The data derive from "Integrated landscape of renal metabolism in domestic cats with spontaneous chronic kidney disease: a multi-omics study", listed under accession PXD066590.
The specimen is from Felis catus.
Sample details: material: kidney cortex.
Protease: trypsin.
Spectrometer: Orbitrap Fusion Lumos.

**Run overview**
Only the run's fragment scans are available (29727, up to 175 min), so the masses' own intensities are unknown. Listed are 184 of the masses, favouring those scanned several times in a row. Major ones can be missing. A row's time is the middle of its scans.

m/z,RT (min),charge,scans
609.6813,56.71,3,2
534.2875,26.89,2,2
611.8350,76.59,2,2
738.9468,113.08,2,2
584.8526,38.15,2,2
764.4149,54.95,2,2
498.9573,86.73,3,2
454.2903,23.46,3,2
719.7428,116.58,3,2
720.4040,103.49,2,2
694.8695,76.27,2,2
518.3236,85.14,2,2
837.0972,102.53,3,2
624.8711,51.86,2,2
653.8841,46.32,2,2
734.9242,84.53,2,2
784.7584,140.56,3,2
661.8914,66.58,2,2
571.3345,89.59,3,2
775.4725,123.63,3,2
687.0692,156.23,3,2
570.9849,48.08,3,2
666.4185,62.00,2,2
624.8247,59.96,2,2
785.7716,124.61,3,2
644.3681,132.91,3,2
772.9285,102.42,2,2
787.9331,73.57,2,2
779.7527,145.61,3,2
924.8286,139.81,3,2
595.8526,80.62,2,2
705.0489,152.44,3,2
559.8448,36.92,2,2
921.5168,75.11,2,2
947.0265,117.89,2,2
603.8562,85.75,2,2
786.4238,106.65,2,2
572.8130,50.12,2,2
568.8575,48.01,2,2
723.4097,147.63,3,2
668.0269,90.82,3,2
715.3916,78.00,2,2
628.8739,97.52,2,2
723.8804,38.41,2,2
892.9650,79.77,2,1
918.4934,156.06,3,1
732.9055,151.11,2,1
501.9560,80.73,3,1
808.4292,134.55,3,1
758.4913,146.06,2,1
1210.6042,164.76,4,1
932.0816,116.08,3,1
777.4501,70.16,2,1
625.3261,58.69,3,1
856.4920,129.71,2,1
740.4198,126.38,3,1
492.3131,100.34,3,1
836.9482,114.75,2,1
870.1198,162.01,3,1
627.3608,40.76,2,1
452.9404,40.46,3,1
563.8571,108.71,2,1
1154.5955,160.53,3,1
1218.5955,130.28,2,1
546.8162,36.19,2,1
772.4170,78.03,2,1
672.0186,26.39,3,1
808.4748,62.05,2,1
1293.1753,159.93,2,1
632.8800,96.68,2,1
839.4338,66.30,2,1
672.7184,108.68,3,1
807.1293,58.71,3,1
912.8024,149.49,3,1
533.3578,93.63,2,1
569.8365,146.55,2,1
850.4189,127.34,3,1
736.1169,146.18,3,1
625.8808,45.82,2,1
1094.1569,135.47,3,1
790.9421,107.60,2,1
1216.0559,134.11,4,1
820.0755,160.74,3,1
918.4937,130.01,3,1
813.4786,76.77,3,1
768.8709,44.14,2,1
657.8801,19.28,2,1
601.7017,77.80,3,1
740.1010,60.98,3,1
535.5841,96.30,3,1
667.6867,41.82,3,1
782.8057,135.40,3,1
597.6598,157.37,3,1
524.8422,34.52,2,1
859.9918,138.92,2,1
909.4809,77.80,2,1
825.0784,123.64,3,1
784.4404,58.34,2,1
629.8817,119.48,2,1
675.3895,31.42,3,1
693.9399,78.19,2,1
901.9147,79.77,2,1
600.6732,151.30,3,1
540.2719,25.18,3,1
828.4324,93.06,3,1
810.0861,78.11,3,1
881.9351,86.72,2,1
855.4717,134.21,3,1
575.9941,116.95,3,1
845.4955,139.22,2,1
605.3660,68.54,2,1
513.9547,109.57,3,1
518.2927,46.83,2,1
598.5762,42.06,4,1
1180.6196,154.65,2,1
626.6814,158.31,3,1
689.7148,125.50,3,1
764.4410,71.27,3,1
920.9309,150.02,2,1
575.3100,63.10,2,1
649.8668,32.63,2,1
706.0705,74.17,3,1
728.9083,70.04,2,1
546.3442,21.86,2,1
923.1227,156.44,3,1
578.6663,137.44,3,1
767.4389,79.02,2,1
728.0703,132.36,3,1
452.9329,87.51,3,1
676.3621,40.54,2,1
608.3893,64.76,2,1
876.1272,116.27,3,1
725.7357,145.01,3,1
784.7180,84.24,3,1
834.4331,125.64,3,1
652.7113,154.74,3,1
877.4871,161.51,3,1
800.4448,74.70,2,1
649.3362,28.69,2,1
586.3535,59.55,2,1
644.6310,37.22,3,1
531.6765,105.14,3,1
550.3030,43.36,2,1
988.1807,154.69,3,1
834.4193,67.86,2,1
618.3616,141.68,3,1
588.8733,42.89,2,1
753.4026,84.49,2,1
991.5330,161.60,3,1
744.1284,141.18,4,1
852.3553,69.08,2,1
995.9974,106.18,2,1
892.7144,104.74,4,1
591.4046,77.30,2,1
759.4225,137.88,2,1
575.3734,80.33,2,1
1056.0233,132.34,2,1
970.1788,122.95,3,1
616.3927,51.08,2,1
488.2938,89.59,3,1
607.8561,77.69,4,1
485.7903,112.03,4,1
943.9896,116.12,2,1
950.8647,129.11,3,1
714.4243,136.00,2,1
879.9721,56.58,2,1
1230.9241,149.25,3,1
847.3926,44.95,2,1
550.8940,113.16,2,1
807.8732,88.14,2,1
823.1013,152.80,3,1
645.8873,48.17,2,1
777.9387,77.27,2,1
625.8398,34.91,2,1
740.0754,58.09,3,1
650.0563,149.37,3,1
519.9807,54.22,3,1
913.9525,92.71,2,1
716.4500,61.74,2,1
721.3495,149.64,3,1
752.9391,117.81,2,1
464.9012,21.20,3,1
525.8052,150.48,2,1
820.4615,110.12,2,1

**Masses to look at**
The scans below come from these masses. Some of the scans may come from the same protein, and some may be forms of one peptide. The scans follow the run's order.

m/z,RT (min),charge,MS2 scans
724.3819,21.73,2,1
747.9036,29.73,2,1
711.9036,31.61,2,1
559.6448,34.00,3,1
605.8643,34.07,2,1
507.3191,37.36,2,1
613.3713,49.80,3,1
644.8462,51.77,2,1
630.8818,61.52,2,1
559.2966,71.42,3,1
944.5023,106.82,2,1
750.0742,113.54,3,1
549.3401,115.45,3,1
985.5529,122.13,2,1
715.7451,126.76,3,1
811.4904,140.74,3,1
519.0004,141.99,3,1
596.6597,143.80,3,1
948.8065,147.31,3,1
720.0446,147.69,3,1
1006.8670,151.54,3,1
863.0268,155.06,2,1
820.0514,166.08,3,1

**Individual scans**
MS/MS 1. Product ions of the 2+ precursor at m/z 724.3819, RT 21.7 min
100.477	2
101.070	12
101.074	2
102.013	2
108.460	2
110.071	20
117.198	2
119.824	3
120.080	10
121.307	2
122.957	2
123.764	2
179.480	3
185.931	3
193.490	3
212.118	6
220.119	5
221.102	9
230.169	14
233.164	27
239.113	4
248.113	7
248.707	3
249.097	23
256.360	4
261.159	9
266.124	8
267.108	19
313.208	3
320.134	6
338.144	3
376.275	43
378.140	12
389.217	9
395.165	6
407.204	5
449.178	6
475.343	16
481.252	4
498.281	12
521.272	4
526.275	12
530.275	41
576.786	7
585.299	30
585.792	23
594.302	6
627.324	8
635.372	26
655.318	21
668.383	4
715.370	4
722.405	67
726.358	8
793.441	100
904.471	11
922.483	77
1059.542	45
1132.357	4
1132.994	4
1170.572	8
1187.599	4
Peak annotations: 101.07 (immonium Q), 110.07 (immonium H), 120.08 (immonium F), 230.17 (whole tag), 233.16 (a2), 239.11 (internal HE-CO), 249.10 (internal HE-H2O), 261.16 (b2), 266.12 (internal QH), 267.11 (internal HE), 320.13 (internal HEA-H2O), 338.14 (internal HEA), 376.28 (y1), 389.22 (b3), 395.17 (internal QHE), 475.34 (y2), 498.28 (a4), 521.27 (y7-H2O^2), 526.28 (b4), 530.28 (y7^2), 585.30 (y8-H2O^2), 585.79 (y8-NH3^2), 594.30 (y8^2), 627.32 (a5), 635.37 (y3), 655.32 (b5), 715.37 (precursor-H2O^2), 722.41 (y4), 726.36 (b6), 793.44 (y5), 904.47 (y6-H2O), 922.48 (y6), 1059.54 (y7), 1170.57 (y8-NH3), 1187.60 (y8)
Suggested sequence: FIQHEASC(+57.02)VK(+229.16) (0.99)
Source protein: Complement C3 (C3, A0ABI8ASN1)

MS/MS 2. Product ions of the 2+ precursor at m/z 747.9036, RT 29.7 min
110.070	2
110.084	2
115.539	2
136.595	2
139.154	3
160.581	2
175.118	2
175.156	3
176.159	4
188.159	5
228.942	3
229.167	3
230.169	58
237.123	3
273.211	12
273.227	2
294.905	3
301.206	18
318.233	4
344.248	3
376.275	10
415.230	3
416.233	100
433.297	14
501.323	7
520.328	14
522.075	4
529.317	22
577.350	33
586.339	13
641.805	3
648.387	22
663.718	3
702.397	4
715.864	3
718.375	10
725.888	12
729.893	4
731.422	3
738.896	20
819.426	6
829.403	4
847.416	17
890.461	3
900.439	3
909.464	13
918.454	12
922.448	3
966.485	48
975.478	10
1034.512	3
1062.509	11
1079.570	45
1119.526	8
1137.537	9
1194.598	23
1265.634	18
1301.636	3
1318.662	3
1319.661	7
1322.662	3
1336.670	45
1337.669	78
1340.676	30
Peak annotations: 230.17 (whole tag), 273.21 (a1), 301.21 (b1), 376.28 (y1), 416.23 (b2), 433.30 (y2), 501.32 (a3), 520.33 (y3), 529.32 (b3), 577.35 (y4), 586.34 (b4), 648.39 (y5), 731.42 (y6-H2O), 738.90 (precursor-H2O^2), 819.43 (a6), 829.40 (b6-H2O), 847.42 (b6), 890.46 (a7), 900.44 (b7-H2O), 909.46 (y7), 918.45 (b7), 966.49 (y8), 975.48 (b8), 1034.51 (a9), 1062.51 (b9), 1079.57 (y9), 1119.53 (b10), 1194.60 (y10)
Suggested sequence: (+229.16)-ADIGC(+57.02)TAGSGK(+229.16) (0.99)
Source protein: Complement C3 (C3, A0ABI8ASN1)

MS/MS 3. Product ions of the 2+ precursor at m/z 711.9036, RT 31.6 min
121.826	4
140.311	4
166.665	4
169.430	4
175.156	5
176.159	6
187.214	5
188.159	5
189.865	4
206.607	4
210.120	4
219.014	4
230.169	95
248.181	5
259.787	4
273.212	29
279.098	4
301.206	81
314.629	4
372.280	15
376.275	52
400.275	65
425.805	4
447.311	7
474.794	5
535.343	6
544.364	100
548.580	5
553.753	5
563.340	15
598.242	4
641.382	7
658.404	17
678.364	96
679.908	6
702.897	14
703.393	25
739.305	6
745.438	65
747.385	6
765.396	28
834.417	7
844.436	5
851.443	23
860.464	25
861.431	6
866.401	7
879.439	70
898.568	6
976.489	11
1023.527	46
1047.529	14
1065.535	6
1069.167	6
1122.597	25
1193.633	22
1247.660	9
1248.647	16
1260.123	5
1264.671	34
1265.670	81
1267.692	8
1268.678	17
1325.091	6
Peak annotations: 230.17 (whole tag), 273.21 (a1), 279.10 (internal YD), 301.21 (b1), 372.28 (a2), 376.28 (y1), 400.28 (b2), 447.31 (y2), 535.34 (a3), 544.36 (y3), 563.34 (b3), 641.38 (y4-NH3), 658.40 (y4), 678.36 (b4), 702.90 (precursor-H2O^2), 703.39 (precursor-NH3^2), 745.44 (y5), 747.39 (b5-H2O), 765.40 (b5), 851.44 (a6), 860.46 (y6), 861.43 (b6-H2O), 879.44 (b6), 976.49 (b7), 1023.53 (y7), 1047.53 (b8), 1122.60 (y8)
Suggested sequence: (+229.16)-AVYDSNPAK(+229.16) (0.99)
Source protein: Glycolipid transfer protein (GLTP, A0ABI7Y583)

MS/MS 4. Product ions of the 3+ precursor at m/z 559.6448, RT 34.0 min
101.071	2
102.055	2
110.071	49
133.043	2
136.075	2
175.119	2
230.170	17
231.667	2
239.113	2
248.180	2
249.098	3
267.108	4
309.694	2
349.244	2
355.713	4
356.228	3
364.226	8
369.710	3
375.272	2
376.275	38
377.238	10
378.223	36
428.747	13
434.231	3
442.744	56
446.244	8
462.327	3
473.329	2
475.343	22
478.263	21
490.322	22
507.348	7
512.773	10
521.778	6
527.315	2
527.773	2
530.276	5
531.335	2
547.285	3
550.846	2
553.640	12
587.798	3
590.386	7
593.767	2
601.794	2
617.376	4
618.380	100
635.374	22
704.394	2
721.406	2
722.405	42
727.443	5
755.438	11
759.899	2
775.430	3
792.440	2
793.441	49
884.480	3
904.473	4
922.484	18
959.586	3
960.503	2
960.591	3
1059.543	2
Relative to scan 1, this peptide measures about 229.16 Da heavier. Recurring here: that scan's y1, y2, y3, y4, y5, y6, y7 and y7^2. Moved by the same mass: that scan's b2 to 490.32, b3 to 618.38, b4 to 755.44, b5 to 884.48.
Peak annotations: 101.07 (immonium Q), 102.06 (immonium E), 110.07 (immonium H), 133.04 (immonium C(cam)), 230.17 (whole tag), 239.11 (internal HE-CO), 249.10 (internal HE-H2O), 267.11 (internal HE), 349.24 (a1), 369.71 (b4-NH3^2), 376.28 (y1), 377.24 (b1), 378.22 (b4^2), 434.23 (b5-NH3^2), 442.74 (b5^2), 462.33 (a2), 475.34 (y2), 478.26 (b6^2), 490.32 (b2), 512.77 (b7-H2O^2), 521.78 (b7^2), 530.28 (y7^2), 553.64 (precursor-H2O^3), 590.39 (a3), 601.79 (b8^2), 618.38 (b3), 635.37 (y3), 704.39 (y4-H2O), 722.41 (y4), 727.44 (a4), 755.44 (b4), 775.43 (y5-H2O), 793.44 (y5), 884.48 (b5), 904.47 (y6-H2O), 922.48 (y6), 1059.54 (y7)
Suggested sequence: (+229.16)-FIQHEASC(+57.02)VK(+229.16) (0.99)
Source protein: Complement C3 (C3, A0ABI8ASN1)

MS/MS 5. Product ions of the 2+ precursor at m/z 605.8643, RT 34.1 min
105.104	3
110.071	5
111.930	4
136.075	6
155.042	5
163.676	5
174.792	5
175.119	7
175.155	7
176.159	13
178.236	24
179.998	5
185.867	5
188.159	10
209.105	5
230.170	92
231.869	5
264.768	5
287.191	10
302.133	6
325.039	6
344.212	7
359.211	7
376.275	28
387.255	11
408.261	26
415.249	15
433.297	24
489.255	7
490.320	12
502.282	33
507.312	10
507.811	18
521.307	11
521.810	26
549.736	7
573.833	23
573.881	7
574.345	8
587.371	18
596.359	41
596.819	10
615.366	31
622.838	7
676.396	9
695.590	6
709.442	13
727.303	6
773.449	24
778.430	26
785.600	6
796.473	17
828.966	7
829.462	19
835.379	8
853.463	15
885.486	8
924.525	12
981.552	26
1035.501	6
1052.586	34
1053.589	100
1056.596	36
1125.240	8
Peak annotations: 136.08 (immonium Y), 230.17 (whole tag), 287.19 (b1), 344.21 (b2), 376.28 (y1), 387.26 (a3), 415.25 (b3), 433.30 (y2), 502.28 (b4), 587.37 (a5), 596.36 (y3), 615.37 (b5), 709.44 (y4), 778.43 (b6), 796.47 (y5), 924.53 (y7)
Suggested sequence: (+229.16)-GGASIYGK(+229.16) (0.99)
Source protein: Peptidyl-prolyl cis-trans isomerase (PPIL1, A0ABI7Z254)

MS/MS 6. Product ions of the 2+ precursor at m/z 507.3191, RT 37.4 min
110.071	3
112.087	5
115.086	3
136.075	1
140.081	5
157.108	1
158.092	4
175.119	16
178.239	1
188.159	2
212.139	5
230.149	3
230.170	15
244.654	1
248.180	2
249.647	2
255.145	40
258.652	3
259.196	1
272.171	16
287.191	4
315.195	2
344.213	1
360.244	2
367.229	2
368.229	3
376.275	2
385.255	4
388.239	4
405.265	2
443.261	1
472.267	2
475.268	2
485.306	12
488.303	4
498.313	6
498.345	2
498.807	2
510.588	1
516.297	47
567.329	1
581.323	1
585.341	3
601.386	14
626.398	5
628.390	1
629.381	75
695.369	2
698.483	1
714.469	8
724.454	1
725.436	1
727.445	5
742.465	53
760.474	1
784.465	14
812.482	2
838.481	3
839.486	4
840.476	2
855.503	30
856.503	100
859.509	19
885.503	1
Peak annotations: 112.09 (immonium R-NH3), 157.11 (y1-H2O), 158.09 (y1-NH3), 175.12 (y1), 230.17 (whole tag), 255.15 (y2-NH3), 259.20 (a1), 272.17 (y2), 287.19 (b1), 360.24 (a2), 368.23 (y3-NH3), 385.26 (y3), 388.24 (b2), 488.30 (a3), 498.31 (precursor-H2O^2), 498.81 (precursor-NH3^2), 516.30 (b3), 601.39 (a4), 626.40 (y5), 629.38 (b4), 714.47 (a5), 724.45 (b5-H2O), 725.44 (b5-NH3), 727.45 (y6), 742.47 (b5)
Suggested sequence: (+229.16)-GTQLLPR (0.99)
Source protein: Peroxisomal bifunctional enzyme (EHHADH, A0ABI8A615)

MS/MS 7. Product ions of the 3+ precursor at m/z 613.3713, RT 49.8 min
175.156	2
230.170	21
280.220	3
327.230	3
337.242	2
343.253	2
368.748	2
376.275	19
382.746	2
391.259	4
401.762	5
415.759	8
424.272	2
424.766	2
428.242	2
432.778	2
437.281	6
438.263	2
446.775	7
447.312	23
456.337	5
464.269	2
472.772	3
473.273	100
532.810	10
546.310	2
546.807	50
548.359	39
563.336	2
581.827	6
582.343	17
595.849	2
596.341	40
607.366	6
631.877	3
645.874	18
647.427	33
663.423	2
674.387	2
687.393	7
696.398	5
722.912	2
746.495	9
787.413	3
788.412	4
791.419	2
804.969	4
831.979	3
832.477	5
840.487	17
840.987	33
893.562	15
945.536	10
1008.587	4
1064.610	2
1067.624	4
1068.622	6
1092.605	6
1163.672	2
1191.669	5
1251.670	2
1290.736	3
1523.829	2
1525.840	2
Peak annotations: 230.17 (whole tag), 376.28 (y1), 415.76 (b3^2), 447.31 (y2), 464.27 (b4-H2O^2), 473.27 (b4^2), 546.81 (b5^2), 548.36 (y3), 596.34 (b6^2), 607.37 (precursor-H2O^3), 645.87 (b7^2), 647.43 (y4), 687.39 (b8-H2O^2), 696.40 (b8^2), 722.91 (b9-H2O^2), 746.50 (y5), 893.56 (y6), 945.54 (b4), 1008.59 (y7), 1064.61 (a5), 1092.61 (b5), 1163.67 (a6), 1191.67 (b6), 1251.67 (y9), 1290.74 (b7)
Suggested sequence: (+229.16)-K(+229.16)NEDFVVTAK(+229.16) (0.99)
Source protein: Complement C3 (C3, A0ABI8ASN1)

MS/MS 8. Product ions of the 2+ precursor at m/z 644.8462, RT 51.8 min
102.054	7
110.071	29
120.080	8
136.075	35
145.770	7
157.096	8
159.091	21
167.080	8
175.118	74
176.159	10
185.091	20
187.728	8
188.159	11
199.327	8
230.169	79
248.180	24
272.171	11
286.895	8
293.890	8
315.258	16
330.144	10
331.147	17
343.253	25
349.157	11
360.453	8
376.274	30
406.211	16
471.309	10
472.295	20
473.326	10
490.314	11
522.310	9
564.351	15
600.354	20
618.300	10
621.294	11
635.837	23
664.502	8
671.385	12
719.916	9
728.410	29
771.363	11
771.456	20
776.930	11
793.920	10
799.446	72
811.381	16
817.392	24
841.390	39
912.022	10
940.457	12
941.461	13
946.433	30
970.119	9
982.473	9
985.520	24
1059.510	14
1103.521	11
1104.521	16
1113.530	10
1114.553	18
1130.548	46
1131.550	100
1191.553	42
Peak annotations: 102.05 (immonium E), 159.09 (immonium W), 175.12 (y1), 230.17 (whole tag), 315.26 (a1), 343.25 (b1), 472.30 (b2), 600.35 (b3), 618.30 (y5), 635.84 (precursor-H2O^2), 671.39 (b4), 728.41 (b5), 771.46 (a6), 799.45 (b6), 817.39 (y7), 946.43 (y8), 985.52 (b7)
Suggested sequence: (+229.16)-LEQAGAWER (0.99)
Source protein: Methyltransferase domain-containing protein (A0ABI7XY32)

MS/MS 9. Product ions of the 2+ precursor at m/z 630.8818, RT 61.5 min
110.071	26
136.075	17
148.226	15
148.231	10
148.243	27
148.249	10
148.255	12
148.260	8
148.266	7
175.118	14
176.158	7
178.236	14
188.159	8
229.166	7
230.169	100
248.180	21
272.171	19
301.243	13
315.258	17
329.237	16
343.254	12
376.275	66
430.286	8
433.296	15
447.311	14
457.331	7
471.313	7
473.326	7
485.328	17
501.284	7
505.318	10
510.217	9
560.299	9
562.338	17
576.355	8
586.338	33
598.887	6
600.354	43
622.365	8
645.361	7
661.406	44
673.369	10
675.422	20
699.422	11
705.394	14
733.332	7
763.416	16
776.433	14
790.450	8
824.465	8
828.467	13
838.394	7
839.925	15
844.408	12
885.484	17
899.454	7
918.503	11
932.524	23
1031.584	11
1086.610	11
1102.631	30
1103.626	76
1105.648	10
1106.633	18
Peak annotations: 230.17 (whole tag), 315.26 (a1), 343.25 (b1), 376.28 (y1), 433.30 (y2), 471.31 (b2), 562.34 (y3), 586.34 (b3), 622.37 (precursor-NH3^2), 675.42 (y4), 699.42 (b4), 790.45 (y5), 828.47 (b5), 885.48 (b6), 918.50 (y6)
Suggested sequence: (+229.16)-LQDIEGK(+229.16) (0.99)
Source protein: Cytochrome P450 family 20 subfamily A member 1 (CYP20A1, A0ABI7ZVH4)

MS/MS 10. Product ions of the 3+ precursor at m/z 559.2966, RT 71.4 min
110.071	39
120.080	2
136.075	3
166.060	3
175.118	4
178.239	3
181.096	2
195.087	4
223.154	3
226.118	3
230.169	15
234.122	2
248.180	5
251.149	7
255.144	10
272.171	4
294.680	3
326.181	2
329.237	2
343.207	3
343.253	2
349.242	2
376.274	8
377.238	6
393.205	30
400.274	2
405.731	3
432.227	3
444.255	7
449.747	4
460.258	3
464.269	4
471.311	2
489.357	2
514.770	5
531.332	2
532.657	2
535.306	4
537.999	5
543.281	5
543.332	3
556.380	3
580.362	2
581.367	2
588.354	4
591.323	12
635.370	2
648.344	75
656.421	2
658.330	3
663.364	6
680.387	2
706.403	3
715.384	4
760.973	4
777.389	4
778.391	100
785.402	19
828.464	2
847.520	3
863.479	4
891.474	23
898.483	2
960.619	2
Peak annotations: 110.07 (immonium H), 120.08 (immonium F), 175.12 (y1), 195.09 (internal HG), 223.15 (internal IH-CO), 230.17 (whole tag), 251.15 (internal IH), 255.14 (y2-NH3), 272.17 (y2), 326.18 (y3-NH3), 343.21 (y3), 349.24 (a1), 377.24 (b1), 393.21 (y7^2), 444.26 (y4), 449.75 (y8^2), 464.27 (b2), 514.77 (b8^2), 535.31 (b3), 543.28 (b9^2), 591.32 (y5), 635.37 (a5), 648.34 (y6), 658.33 (b11-H2O^2), 663.36 (b5), 778.39 (b6), 785.40 (y7), 863.48 (a7), 891.47 (b7), 898.48 (y8)
Suggested sequence: (+229.16)-FSAGADIHGFTAPR (0.99)
Source protein: Peroxisomal bifunctional enzyme (EHHADH, A0ABI8A615)

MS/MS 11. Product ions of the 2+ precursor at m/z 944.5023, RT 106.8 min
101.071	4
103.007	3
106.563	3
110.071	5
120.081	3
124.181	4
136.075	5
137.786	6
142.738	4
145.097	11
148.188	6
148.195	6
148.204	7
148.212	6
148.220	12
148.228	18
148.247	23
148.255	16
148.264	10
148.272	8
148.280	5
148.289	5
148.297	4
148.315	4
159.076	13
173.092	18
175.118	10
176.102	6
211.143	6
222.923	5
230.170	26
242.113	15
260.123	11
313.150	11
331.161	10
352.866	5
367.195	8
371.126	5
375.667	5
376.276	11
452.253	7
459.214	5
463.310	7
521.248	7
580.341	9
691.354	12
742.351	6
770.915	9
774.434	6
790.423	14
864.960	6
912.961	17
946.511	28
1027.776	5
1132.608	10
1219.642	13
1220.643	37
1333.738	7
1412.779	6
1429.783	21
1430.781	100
Peak annotations: 101.07 (immonium Q), 145.10 (a2), 173.09 (b2), 175.12 (y1), 242.11 (b3-H2O), 260.12 (b3), 313.15 (b4-H2O), 331.16 (b4), 459.21 (b5), 521.25 (y5), 691.35 (y7), 770.92 (y16-NH3^2), 790.42 (y8), 946.51 (y10), 1132.61 (y12), 1219.64 (y13), 1429.78 (y15)
Suggested sequence: TASAQPISSVGVVGLGTMGR (0.99)
Source protein: Peroxisomal bifunctional enzyme (EHHADH, A0ABI8A615)

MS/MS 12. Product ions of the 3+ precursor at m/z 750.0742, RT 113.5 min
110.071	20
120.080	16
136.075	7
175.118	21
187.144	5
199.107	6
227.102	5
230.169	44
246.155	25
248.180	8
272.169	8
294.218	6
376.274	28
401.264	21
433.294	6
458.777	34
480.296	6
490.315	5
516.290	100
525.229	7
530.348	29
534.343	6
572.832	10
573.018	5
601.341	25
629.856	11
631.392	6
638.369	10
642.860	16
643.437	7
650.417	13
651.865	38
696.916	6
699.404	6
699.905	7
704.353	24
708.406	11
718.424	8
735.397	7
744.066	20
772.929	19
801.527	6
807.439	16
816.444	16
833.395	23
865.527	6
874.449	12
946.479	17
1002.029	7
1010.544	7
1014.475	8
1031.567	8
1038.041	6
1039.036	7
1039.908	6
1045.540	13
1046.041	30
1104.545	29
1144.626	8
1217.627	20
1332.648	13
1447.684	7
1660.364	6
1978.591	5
Peak annotations: 175.12 (y1), 230.17 (whole tag), 246.16 (y2), 294.22 (b1^2), 401.26 (b3^2), 458.78 (b4^2), 516.29 (b5^2), 572.83 (b6^2), 601.34 (b7^2), 642.86 (b8-H2O^2), 651.87 (b8^2), 699.40 (b9-H2O^2), 699.91 (b9-H2O^2+i), 704.35 (y6), 708.41 (b9^2), 744.07 (precursor-H2O^3), 772.93 (b10^2), 801.53 (b3), 807.44 (b11-H2O^2), 816.44 (b11^2), 833.40 (y7), 946.48 (y8), 1002.03 (b14^2), 1031.57 (b5), 1104.55 (y10), 1217.63 (y11), 1332.65 (y12), 1447.68 (y13)
Suggested sequence: (+229.16)-K(+229.16)VDDDLGTIESLEEAR (0.99)
Source protein: Myosin heavy chain 10 (MYH10, A0ABI7Z1Y0)

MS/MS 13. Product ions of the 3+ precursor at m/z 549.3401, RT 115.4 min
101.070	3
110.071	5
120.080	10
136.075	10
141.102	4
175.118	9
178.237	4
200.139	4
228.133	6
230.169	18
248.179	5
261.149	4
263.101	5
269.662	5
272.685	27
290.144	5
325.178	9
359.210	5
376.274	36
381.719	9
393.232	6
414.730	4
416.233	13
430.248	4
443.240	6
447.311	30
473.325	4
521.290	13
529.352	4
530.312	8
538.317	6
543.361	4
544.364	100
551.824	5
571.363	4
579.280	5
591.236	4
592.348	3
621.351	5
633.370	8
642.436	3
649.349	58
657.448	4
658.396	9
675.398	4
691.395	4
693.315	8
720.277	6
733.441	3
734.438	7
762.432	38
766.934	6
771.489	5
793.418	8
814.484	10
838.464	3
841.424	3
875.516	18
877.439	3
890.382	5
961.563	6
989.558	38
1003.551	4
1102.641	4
Peak annotations: 101.07 (immonium Q), 136.08 (immonium Y), 200.14 (internal LN-CO), 228.13 (internal LN), 230.17 (whole tag), 272.69 (y3^2), 376.27 (y1), 393.23 (b1), 447.31 (y2), 521.29 (b2), 544.36 (y3), 621.35 (a3), 649.35 (b3), 657.45 (y4), 734.44 (a4), 762.43 (b4), 771.49 (y5), 875.52 (b5), 961.56 (a6), 989.56 (b6), 1102.64 (b7)
Suggested sequence: (+229.16)-YQQILNIPAK(+229.16) (0.99)
Source protein: Complement C3 (C3, A0ABI8ASN1)

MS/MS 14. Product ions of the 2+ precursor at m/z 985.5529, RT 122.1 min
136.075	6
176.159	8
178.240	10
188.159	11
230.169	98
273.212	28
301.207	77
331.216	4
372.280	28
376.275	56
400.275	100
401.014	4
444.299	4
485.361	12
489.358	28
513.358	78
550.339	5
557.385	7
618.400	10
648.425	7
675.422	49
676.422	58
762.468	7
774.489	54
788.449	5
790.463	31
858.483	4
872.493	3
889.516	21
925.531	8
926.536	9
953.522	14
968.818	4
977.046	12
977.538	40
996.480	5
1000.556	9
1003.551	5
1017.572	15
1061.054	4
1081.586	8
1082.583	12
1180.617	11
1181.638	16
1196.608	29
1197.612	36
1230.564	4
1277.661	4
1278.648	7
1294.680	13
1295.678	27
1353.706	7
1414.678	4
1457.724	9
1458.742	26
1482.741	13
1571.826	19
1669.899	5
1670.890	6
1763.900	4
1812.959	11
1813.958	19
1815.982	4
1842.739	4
Peak annotations: 136.08 (immonium Y), 230.17 (whole tag), 273.21 (a1), 301.21 (b1), 372.28 (a2), 376.28 (y1), 400.28 (b2), 485.36 (a3), 489.36 (y2), 513.36 (b3), 618.40 (y3), 648.43 (a4), 675.42 (y4), 676.42 (b4), 762.47 (a5), 774.49 (y5), 790.46 (b5), 872.49 (y6-NH3), 889.52 (y6), 925.53 (a6), 926.54 (a6+i), 953.52 (b6), 977.05 (precursor-NH3^2), 1000.56 (y7-NH3), 1017.57 (y7), 1081.59 (b7), 1196.61 (b8), 1197.61 (b8+i), 1277.66 (b9-H2O), 1278.65 (b9-NH3), 1294.68 (y9), 1295.68 (b9), 1669.90 (y12), 1670.89 (y12+i)
Suggested sequence: (+229.16)-AVLYNYQDVGELK(+229.16) (0.99)
Source protein: Complement C3 (C3, A0ABI8ASN1)

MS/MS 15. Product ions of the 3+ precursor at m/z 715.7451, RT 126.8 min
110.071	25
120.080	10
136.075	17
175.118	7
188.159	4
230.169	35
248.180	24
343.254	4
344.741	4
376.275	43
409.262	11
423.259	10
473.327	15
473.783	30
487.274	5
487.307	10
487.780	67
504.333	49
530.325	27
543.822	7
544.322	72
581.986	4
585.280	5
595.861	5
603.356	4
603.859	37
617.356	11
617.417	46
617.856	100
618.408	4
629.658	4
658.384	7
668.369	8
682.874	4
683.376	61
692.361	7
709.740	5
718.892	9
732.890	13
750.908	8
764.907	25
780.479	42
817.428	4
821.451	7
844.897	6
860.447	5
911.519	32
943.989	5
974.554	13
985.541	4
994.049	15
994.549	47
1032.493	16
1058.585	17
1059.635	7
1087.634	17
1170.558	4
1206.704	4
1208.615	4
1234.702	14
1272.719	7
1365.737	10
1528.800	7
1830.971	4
Peak annotations: 120.08 (immonium F), 136.08 (immonium Y), 230.17 (whole tag), 376.28 (y1), 423.26 (b3^2), 487.31 (y2-NH3), 487.78 (b4^2), 504.33 (y2), 544.32 (b5^2), 617.42 (y3), 617.86 (b6^2), 683.38 (b7^2), 709.74 (precursor-H2O^3), 764.91 (b8^2), 780.48 (y4), 821.45 (b9^2), 911.52 (y5), 974.55 (b4), 1058.59 (y6), 1059.64 (a5), 1087.63 (b5), 1206.70 (a6), 1234.70 (b6), 1365.74 (b7), 1528.80 (b8)
Suggested sequence: (+229.16)-K(+229.16)EEELFMYLQK(+229.16) (0.99)
Source protein: Peroxisomal bifunctional enzyme (EHHADH, A0ABI8A615)

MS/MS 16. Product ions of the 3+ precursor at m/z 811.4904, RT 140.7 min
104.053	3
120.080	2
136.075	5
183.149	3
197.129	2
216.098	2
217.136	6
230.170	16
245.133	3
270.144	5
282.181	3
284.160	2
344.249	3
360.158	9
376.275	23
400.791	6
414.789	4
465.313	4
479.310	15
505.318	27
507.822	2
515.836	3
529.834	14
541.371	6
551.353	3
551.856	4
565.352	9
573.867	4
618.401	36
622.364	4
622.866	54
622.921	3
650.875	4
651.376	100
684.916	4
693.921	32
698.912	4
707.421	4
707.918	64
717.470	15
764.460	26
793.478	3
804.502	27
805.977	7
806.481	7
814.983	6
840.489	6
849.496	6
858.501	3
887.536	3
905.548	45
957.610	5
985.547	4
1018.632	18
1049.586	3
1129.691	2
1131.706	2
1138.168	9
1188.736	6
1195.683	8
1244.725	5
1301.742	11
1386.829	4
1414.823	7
Peak annotations: 230.17 (whole tag), 376.28 (y1), 414.79 (b3^2), 479.31 (b4^2), 505.32 (y2), 529.83 (b5^2), 565.35 (b6^2), 618.40 (y3), 622.87 (b7^2), 651.38 (b8^2), 698.91 (b9-H2O^2), 707.92 (b9^2), 717.47 (y4), 764.46 (b10^2), 804.50 (y5), 805.98 (b11-H2O^2), 806.48 (b11-H2O^2+i), 814.98 (b11^2), 849.50 (b12-H2O^2), 858.50 (b12^2), 887.54 (y6-H2O), 905.55 (y6), 957.61 (b4), 1018.63 (y7), 1129.69 (b6), 1188.74 (y9), 1244.73 (b7), 1301.74 (b8), 1386.83 (a9), 1414.82 (b9)
Suggested sequence: (+229.16)-K(+229.16)QLETADGIITSVLEK(+229.16) (0.99)
Source protein: Peroxisomal bifunctional enzyme (EHHADH, A0ABI8A615)

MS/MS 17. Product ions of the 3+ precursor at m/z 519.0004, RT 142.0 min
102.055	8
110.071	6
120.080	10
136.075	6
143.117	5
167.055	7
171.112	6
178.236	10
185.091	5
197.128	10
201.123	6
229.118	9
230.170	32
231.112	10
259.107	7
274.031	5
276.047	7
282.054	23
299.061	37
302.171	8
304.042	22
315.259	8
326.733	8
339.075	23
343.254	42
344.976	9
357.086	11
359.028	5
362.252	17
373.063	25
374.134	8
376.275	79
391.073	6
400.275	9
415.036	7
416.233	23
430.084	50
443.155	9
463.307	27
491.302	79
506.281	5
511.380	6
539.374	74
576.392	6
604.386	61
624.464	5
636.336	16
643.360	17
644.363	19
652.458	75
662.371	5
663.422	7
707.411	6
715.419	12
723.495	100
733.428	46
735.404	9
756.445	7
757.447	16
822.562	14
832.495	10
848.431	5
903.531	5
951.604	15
Peak annotations: 102.06 (immonium E), 143.12 (internal AV-CO), 171.11 (internal AV), 197.13 (internal PV), 201.12 (internal VE-CO), 229.12 (internal VE), 230.17 (whole tag), 315.26 (a1), 343.25 (b1), 376.28 (y1), 491.30 (y2), 511.38 (a3), 539.37 (b3), 604.39 (y3), 624.46 (a4), 652.46 (b4), 715.42 (y4-H2O), 723.50 (b5), 733.43 (y4), 822.56 (b6), 832.50 (y5), 903.53 (y6), 951.60 (b7)
Suggested sequence: (+229.16)-IPVIAVELDK(+229.16) (0.99)
Source protein: Peroxisomal bifunctional enzyme (EHHADH, A0ABI8A615)

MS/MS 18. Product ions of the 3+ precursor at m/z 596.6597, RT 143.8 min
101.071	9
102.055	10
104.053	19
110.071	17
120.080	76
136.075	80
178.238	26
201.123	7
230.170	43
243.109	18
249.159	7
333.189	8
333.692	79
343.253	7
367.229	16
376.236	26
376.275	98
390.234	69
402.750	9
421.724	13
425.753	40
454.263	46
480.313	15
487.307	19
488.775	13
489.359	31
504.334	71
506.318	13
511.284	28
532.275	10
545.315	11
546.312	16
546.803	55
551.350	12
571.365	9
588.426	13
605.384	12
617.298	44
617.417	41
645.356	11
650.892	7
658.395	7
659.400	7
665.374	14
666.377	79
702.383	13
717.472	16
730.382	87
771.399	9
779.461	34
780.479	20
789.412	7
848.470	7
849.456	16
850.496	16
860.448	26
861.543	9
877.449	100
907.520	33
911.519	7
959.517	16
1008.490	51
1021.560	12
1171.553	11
Against scan 15, this peptide measures about 357.26 Da lighter. The peaks in common include scan 15's y1, y2, y3, y4 and y5. Shifted by that mass: that scan's b4 to 617.30 (b3 here), b5 to 730.38 (b4 here), b6 to 877.45 (b5 here), b7 to 1008.49 (b6 here), b8 to 1171.55 (b7 here).
Peak annotations: 101.07 (immonium Q), 102.06 (immonium E), 104.05 (immonium M), 120.08 (immonium F), 136.08 (immonium Y), 230.17 (whole tag), 376.28 (y1), 487.31 (y2-NH3), 504.33 (y2), 617.30 (b3), 617.42 (y3), 702.38 (a4), 730.38 (b4), 780.48 (y4), 849.46 (a5), 877.45 (b5), 911.52 (y5), 1008.49 (b6), 1171.55 (b7)
Suggested sequence: (+229.16)-EEELFMYLQK(+229.16) (0.99)
Source protein: Peroxisomal bifunctional enzyme (EHHADH, A0ABI8A615)

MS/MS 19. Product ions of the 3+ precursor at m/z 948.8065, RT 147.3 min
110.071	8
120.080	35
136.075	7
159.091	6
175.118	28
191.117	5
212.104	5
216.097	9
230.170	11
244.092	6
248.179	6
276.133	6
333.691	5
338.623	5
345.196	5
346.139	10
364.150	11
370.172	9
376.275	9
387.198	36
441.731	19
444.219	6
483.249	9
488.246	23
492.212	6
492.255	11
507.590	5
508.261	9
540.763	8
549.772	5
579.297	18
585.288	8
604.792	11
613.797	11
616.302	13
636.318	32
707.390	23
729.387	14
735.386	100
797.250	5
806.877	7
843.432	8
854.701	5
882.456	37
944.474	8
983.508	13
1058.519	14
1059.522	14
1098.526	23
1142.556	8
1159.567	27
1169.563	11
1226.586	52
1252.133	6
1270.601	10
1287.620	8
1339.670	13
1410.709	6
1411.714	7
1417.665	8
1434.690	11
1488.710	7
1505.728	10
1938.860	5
Peak annotations: 120.08 (immonium F), 136.08 (immonium Y), 175.12 (y1), 216.10 (internal TN), 230.17 (whole tag), 244.09 (internal DAG), 276.13 (internal FQ), 345.20 (b1), 346.14 (internal FTD-H2O), 364.15 (internal FTD), 370.17 (y3-NH3), 387.20 (y3), 488.25 (y4), 508.26 (b2), 579.30 (b3), 616.30 (y5), 636.32 (b4), 707.39 (a5), 729.39 (y6), 735.39 (b5), 843.43 (y7), 882.46 (b6), 944.47 (y8), 983.51 (b7), 1058.52 (y9), 1059.52 (y9+i), 1098.53 (b8), 1159.57 (y10), 1169.56 (b9), 1226.59 (b10), 1270.60 (y11-NH3), 1287.62 (y11), 1339.67 (b11), 1410.71 (b12), 1411.71 (b12+i), 1417.67 (y12-NH3), 1434.69 (y12), 1488.71 (y13-NH3), 1505.73 (y13)
Suggested sequence: (+229.16)-DYAGVFTDAGLAFQTNTNLQTPDR (0.99)
Source protein: Complement C3 (C3, A0ABI8ASN1)

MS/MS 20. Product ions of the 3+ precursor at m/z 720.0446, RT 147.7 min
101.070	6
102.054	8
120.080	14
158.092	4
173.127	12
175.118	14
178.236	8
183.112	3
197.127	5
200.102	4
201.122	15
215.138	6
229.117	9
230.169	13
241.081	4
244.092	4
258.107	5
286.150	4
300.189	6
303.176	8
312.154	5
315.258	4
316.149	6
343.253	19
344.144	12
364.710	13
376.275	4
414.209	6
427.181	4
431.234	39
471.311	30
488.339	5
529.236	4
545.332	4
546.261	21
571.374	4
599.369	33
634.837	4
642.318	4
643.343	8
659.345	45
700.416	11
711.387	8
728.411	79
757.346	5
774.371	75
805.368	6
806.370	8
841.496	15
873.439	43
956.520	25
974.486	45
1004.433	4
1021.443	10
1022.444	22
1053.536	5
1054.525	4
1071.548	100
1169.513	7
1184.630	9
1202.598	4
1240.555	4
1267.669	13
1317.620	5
Peak annotations: 101.07 (immonium Q), 102.05 (immonium E), 158.09 (y1-NH3), 173.13 (internal TV-CO), 175.12 (y1), 183.11 (internal TV-H2O), 197.13 (internal LT-H2O), 201.12 (internal TV), 215.14 (internal LT), 229.12 (internal LD), 230.17 (whole tag), 244.09 (internal DQ), 258.11 (internal QE), 286.15 (y2-NH3), 303.18 (y2), 315.26 (a1), 316.15 (internal TVD), 343.25 (b1), 344.14 (internal LDD), 414.21 (y3-NH3), 431.23 (y3), 471.31 (b2), 529.24 (y4-NH3), 546.26 (y4), 571.37 (a3), 599.37 (b3), 642.32 (y5-NH3), 659.35 (y5), 700.42 (a4), 711.39 (b4-NH3), 728.41 (b4), 757.35 (y6-NH3), 774.37 (y6), 841.50 (b5), 873.44 (y7), 956.52 (b6), 974.49 (y8), 1053.54 (b7-H2O), 1054.53 (b7-NH3), 1071.55 (b7), 1184.63 (b8), 1202.60 (y10), 1267.67 (b9-H2O), 1317.62 (y11)
Suggested sequence: (+229.16)-LQQELDDLTVDLDQQR (0.99)
Source protein: Myosin heavy chain 10 (MYH10, A0ABI7Z1Y0)

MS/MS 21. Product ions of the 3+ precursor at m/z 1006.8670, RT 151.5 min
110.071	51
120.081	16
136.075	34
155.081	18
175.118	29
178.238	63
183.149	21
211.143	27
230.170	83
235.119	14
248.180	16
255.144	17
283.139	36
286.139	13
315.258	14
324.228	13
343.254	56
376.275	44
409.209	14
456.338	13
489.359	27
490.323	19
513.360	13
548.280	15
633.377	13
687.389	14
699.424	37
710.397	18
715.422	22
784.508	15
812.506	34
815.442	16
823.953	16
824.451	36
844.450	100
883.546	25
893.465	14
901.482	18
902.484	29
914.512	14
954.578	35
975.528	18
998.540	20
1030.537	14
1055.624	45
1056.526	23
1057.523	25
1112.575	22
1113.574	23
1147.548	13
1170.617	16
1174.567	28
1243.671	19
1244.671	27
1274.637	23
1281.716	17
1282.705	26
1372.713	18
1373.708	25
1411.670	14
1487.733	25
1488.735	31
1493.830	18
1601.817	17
Peak annotations: 110.07 (immonium H), 136.08 (immonium Y), 175.12 (y1), 230.17 (whole tag), 255.14 (y2-NH3), 315.26 (a1), 343.25 (b1), 456.34 (b2), 513.36 (b3), 699.42 (b5), 784.51 (a6), 812.51 (b6), 823.95 (b14^2), 883.55 (b7), 954.58 (b8), 1055.62 (b9), 1174.57 (y9), 1243.67 (b21-H2O^2), 1281.72 (b11), 1372.71 (y11), 1373.71 (y11+i), 1487.73 (y12), 1488.74 (y12+i)
Suggested sequence: (+229.16)-ILGEGIAATPEHIDVVYLYGYGWPR (0.99)
Source protein: Peroxisomal bifunctional enzyme (EHHADH, A0ABI8A615)

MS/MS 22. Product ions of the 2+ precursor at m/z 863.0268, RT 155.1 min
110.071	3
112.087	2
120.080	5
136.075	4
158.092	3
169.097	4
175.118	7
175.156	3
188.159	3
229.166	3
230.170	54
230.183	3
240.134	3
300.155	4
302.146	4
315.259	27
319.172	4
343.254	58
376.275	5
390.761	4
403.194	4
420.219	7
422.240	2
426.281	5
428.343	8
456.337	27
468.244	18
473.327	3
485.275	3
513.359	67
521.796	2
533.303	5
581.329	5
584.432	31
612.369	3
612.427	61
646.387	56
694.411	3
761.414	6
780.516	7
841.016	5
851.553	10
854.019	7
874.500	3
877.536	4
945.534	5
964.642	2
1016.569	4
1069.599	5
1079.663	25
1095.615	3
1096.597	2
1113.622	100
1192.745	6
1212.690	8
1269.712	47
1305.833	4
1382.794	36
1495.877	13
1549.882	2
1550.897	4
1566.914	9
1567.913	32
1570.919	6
Peak annotations: 112.09 (immonium R-NH3), 158.09 (y1-NH3), 169.10 (internal PA), 175.12 (y1), 230.17 (whole tag), 240.13 (internal PAA), 300.16 (internal ALD), 302.15 (y3-NH3), 315.26 (a1), 319.17 (y3), 343.25 (b1), 403.19 (y4-NH3), 420.22 (y4), 428.34 (a2), 456.34 (b2), 468.24 (internal PAALD), 513.36 (b3), 533.30 (y5), 581.33 (internal PAALDL), 584.43 (a4), 612.43 (b4), 646.39 (y6), 761.41 (y7), 780.52 (b6), 851.55 (b7), 854.02 (precursor-H2O^2), 874.50 (y8), 945.53 (y9), 964.64 (b8), 1016.57 (y10), 1079.66 (b9), 1095.62 (y11-H2O), 1096.60 (y11-NH3), 1113.62 (y11), 1192.75 (b10), 1212.69 (y12), 1269.71 (y13), 1305.83 (b11), 1382.79 (y14)
Suggested sequence: (+229.16)-LIGVPAALDLITSGR (0.99)
Source protein: Peroxisomal bifunctional enzyme (EHHADH, A0ABI8A615)

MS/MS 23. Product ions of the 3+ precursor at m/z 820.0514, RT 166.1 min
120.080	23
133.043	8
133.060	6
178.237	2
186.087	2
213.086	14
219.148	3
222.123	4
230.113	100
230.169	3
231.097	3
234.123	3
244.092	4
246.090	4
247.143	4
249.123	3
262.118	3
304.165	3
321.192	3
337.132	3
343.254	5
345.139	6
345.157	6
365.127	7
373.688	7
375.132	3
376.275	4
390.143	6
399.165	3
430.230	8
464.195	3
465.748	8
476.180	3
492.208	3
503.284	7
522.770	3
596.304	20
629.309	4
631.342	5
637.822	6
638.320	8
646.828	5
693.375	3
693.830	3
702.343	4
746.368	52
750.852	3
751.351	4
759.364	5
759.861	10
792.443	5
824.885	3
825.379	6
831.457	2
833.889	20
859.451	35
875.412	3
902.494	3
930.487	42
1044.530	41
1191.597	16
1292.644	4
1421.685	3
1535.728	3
Peak annotations: 120.08 (immonium F), 133.04 (immonium C(cam)), 133.06 (y1), 186.09 (internal AN), 213.09 (y2-NH3), 219.15 (internal VF-CO), 230.11 (y2), 230.17 (whole tag), 231.10 (internal TE), 234.12 (internal NF-CO), 244.09 (internal QD), 246.09 (internal NM), 247.14 (internal VF), 249.12 (internal FT), 262.12 (internal NF), 304.17 (internal VFG), 343.25 (b1), 345.14 (internal TEN), 345.16 (internal NMV), 365.13 (internal FGC(+57.02)), 375.13 (internal ENM), 390.14 (y3), 464.20 (internal VFGC(+57.02)), 476.18 (internal TENM), 492.21 (internal NFTE), 503.28 (b2), 631.34 (b3), 746.37 (b4), 831.46 (a5), 859.45 (b5), 902.49 (a6), 930.49 (b6), 1044.53 (b7), 1191.60 (b8), 1292.64 (b9), 1421.69 (b10), 1535.73 (b11)
Suggested sequence: (+229.16)-LC(+57.02)QDLANFTENMVVFGC(+57.02)PN (0.99)
Source protein: Complement C3 (C3, A0ABI8ASN1)

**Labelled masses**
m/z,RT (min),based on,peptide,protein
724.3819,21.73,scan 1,FIQHEASC(+57.02)VK(+229.16),Complement C3 (A0ABI8ASN1)
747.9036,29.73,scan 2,(+229.16)-ADIGC(+57.02)TAGSGK(+229.16),Complement C3 (A0ABI8ASN1)
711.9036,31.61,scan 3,(+229.16)-AVYDSNPAK(+229.16),GLTP
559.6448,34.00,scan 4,(+229.16)-FIQHEASC(+57.02)VK(+229.16),Complement C3 (A0ABI8ASN1)
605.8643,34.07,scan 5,(+229.16)-GGASIYGK(+229.16),PPIL1
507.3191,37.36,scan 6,(+229.16)-GTQLLPR,EHHADH
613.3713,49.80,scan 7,(+229.16)-K(+229.16)NEDFVVTAK(+229.16),Complement C3 (A0ABI8ASN1)
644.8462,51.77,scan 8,(+229.16)-LEQAGAWER,Methyltransferase domain-containing protein (A0ABI7XY32)
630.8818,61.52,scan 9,(+229.16)-LQDIEGK(+229.16),CYP20A1
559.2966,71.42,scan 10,(+229.16)-FSAGADIHGFTAPR,EHHADH
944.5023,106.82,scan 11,TASAQPISSVGVVGLGTMGR,EHHADH
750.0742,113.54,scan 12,(+229.16)-K(+229.16)VDDDLGTIESLEEAR,MYH10
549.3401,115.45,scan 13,(+229.16)-YQQILNIPAK(+229.16),Complement C3 (A0ABI8ASN1)
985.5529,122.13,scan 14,(+229.16)-AVLYNYQDVGELK(+229.16),Complement C3 (A0ABI8ASN1)
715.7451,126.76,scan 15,(+229.16)-K(+229.16)EEELFMYLQK(+229.16),EHHADH
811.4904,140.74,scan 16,(+229.16)-K(+229.16)QLETADGIITSVLEK(+229.16),EHHADH
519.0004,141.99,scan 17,(+229.16)-IPVIAVELDK(+229.16),EHHADH
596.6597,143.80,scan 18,(+229.16)-EEELFMYLQK(+229.16),EHHADH
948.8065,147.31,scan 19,(+229.16)-DYAGVFTDAGLAFQTNTNLQTPDR,Complement C3 (A0ABI8ASN1)
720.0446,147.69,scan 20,(+229.16)-LQQELDDLTVDLDQQR,MYH10
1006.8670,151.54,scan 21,(+229.16)-ILGEGIAATPEHIDVVYLYGYGWPR,EHHADH
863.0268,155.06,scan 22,(+229.16)-LIGVPAALDLITSGR,EHHADH
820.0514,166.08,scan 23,(+229.16)-LC(+57.02)QDLANFTENMVVFGC(+57.02)PN,Complement C3 (A0ABI8ASN1)

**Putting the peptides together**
- Scans 1, 2, 4, 7, 13, 14, 19 and 23: 7 peptides of Complement C3 (C3, A0ABI8ASN1). These scans cover residues 624-658, 714-723, 850-862, 883-892, 1404-1413 and 1723-1741 of its 1741 residues.
- Scans 6, 10, 11, 15, 16, 17, 18, 21 and 22: 9 peptides of Peroxisomal bifunctional enzyme (EHHADH, A0ABI8A615). These scans cover residues 140-153, 218-239, 334-344, 374-393, 404-429 and 717-741 of its 806 residues.
- Scans 12 and 20: 2 peptides of Myosin heavy chain 10 (MYH10, A0ABI7Z1Y0). These scans cover residues 1400-1415 and 1446-1461 of its 2026 residues.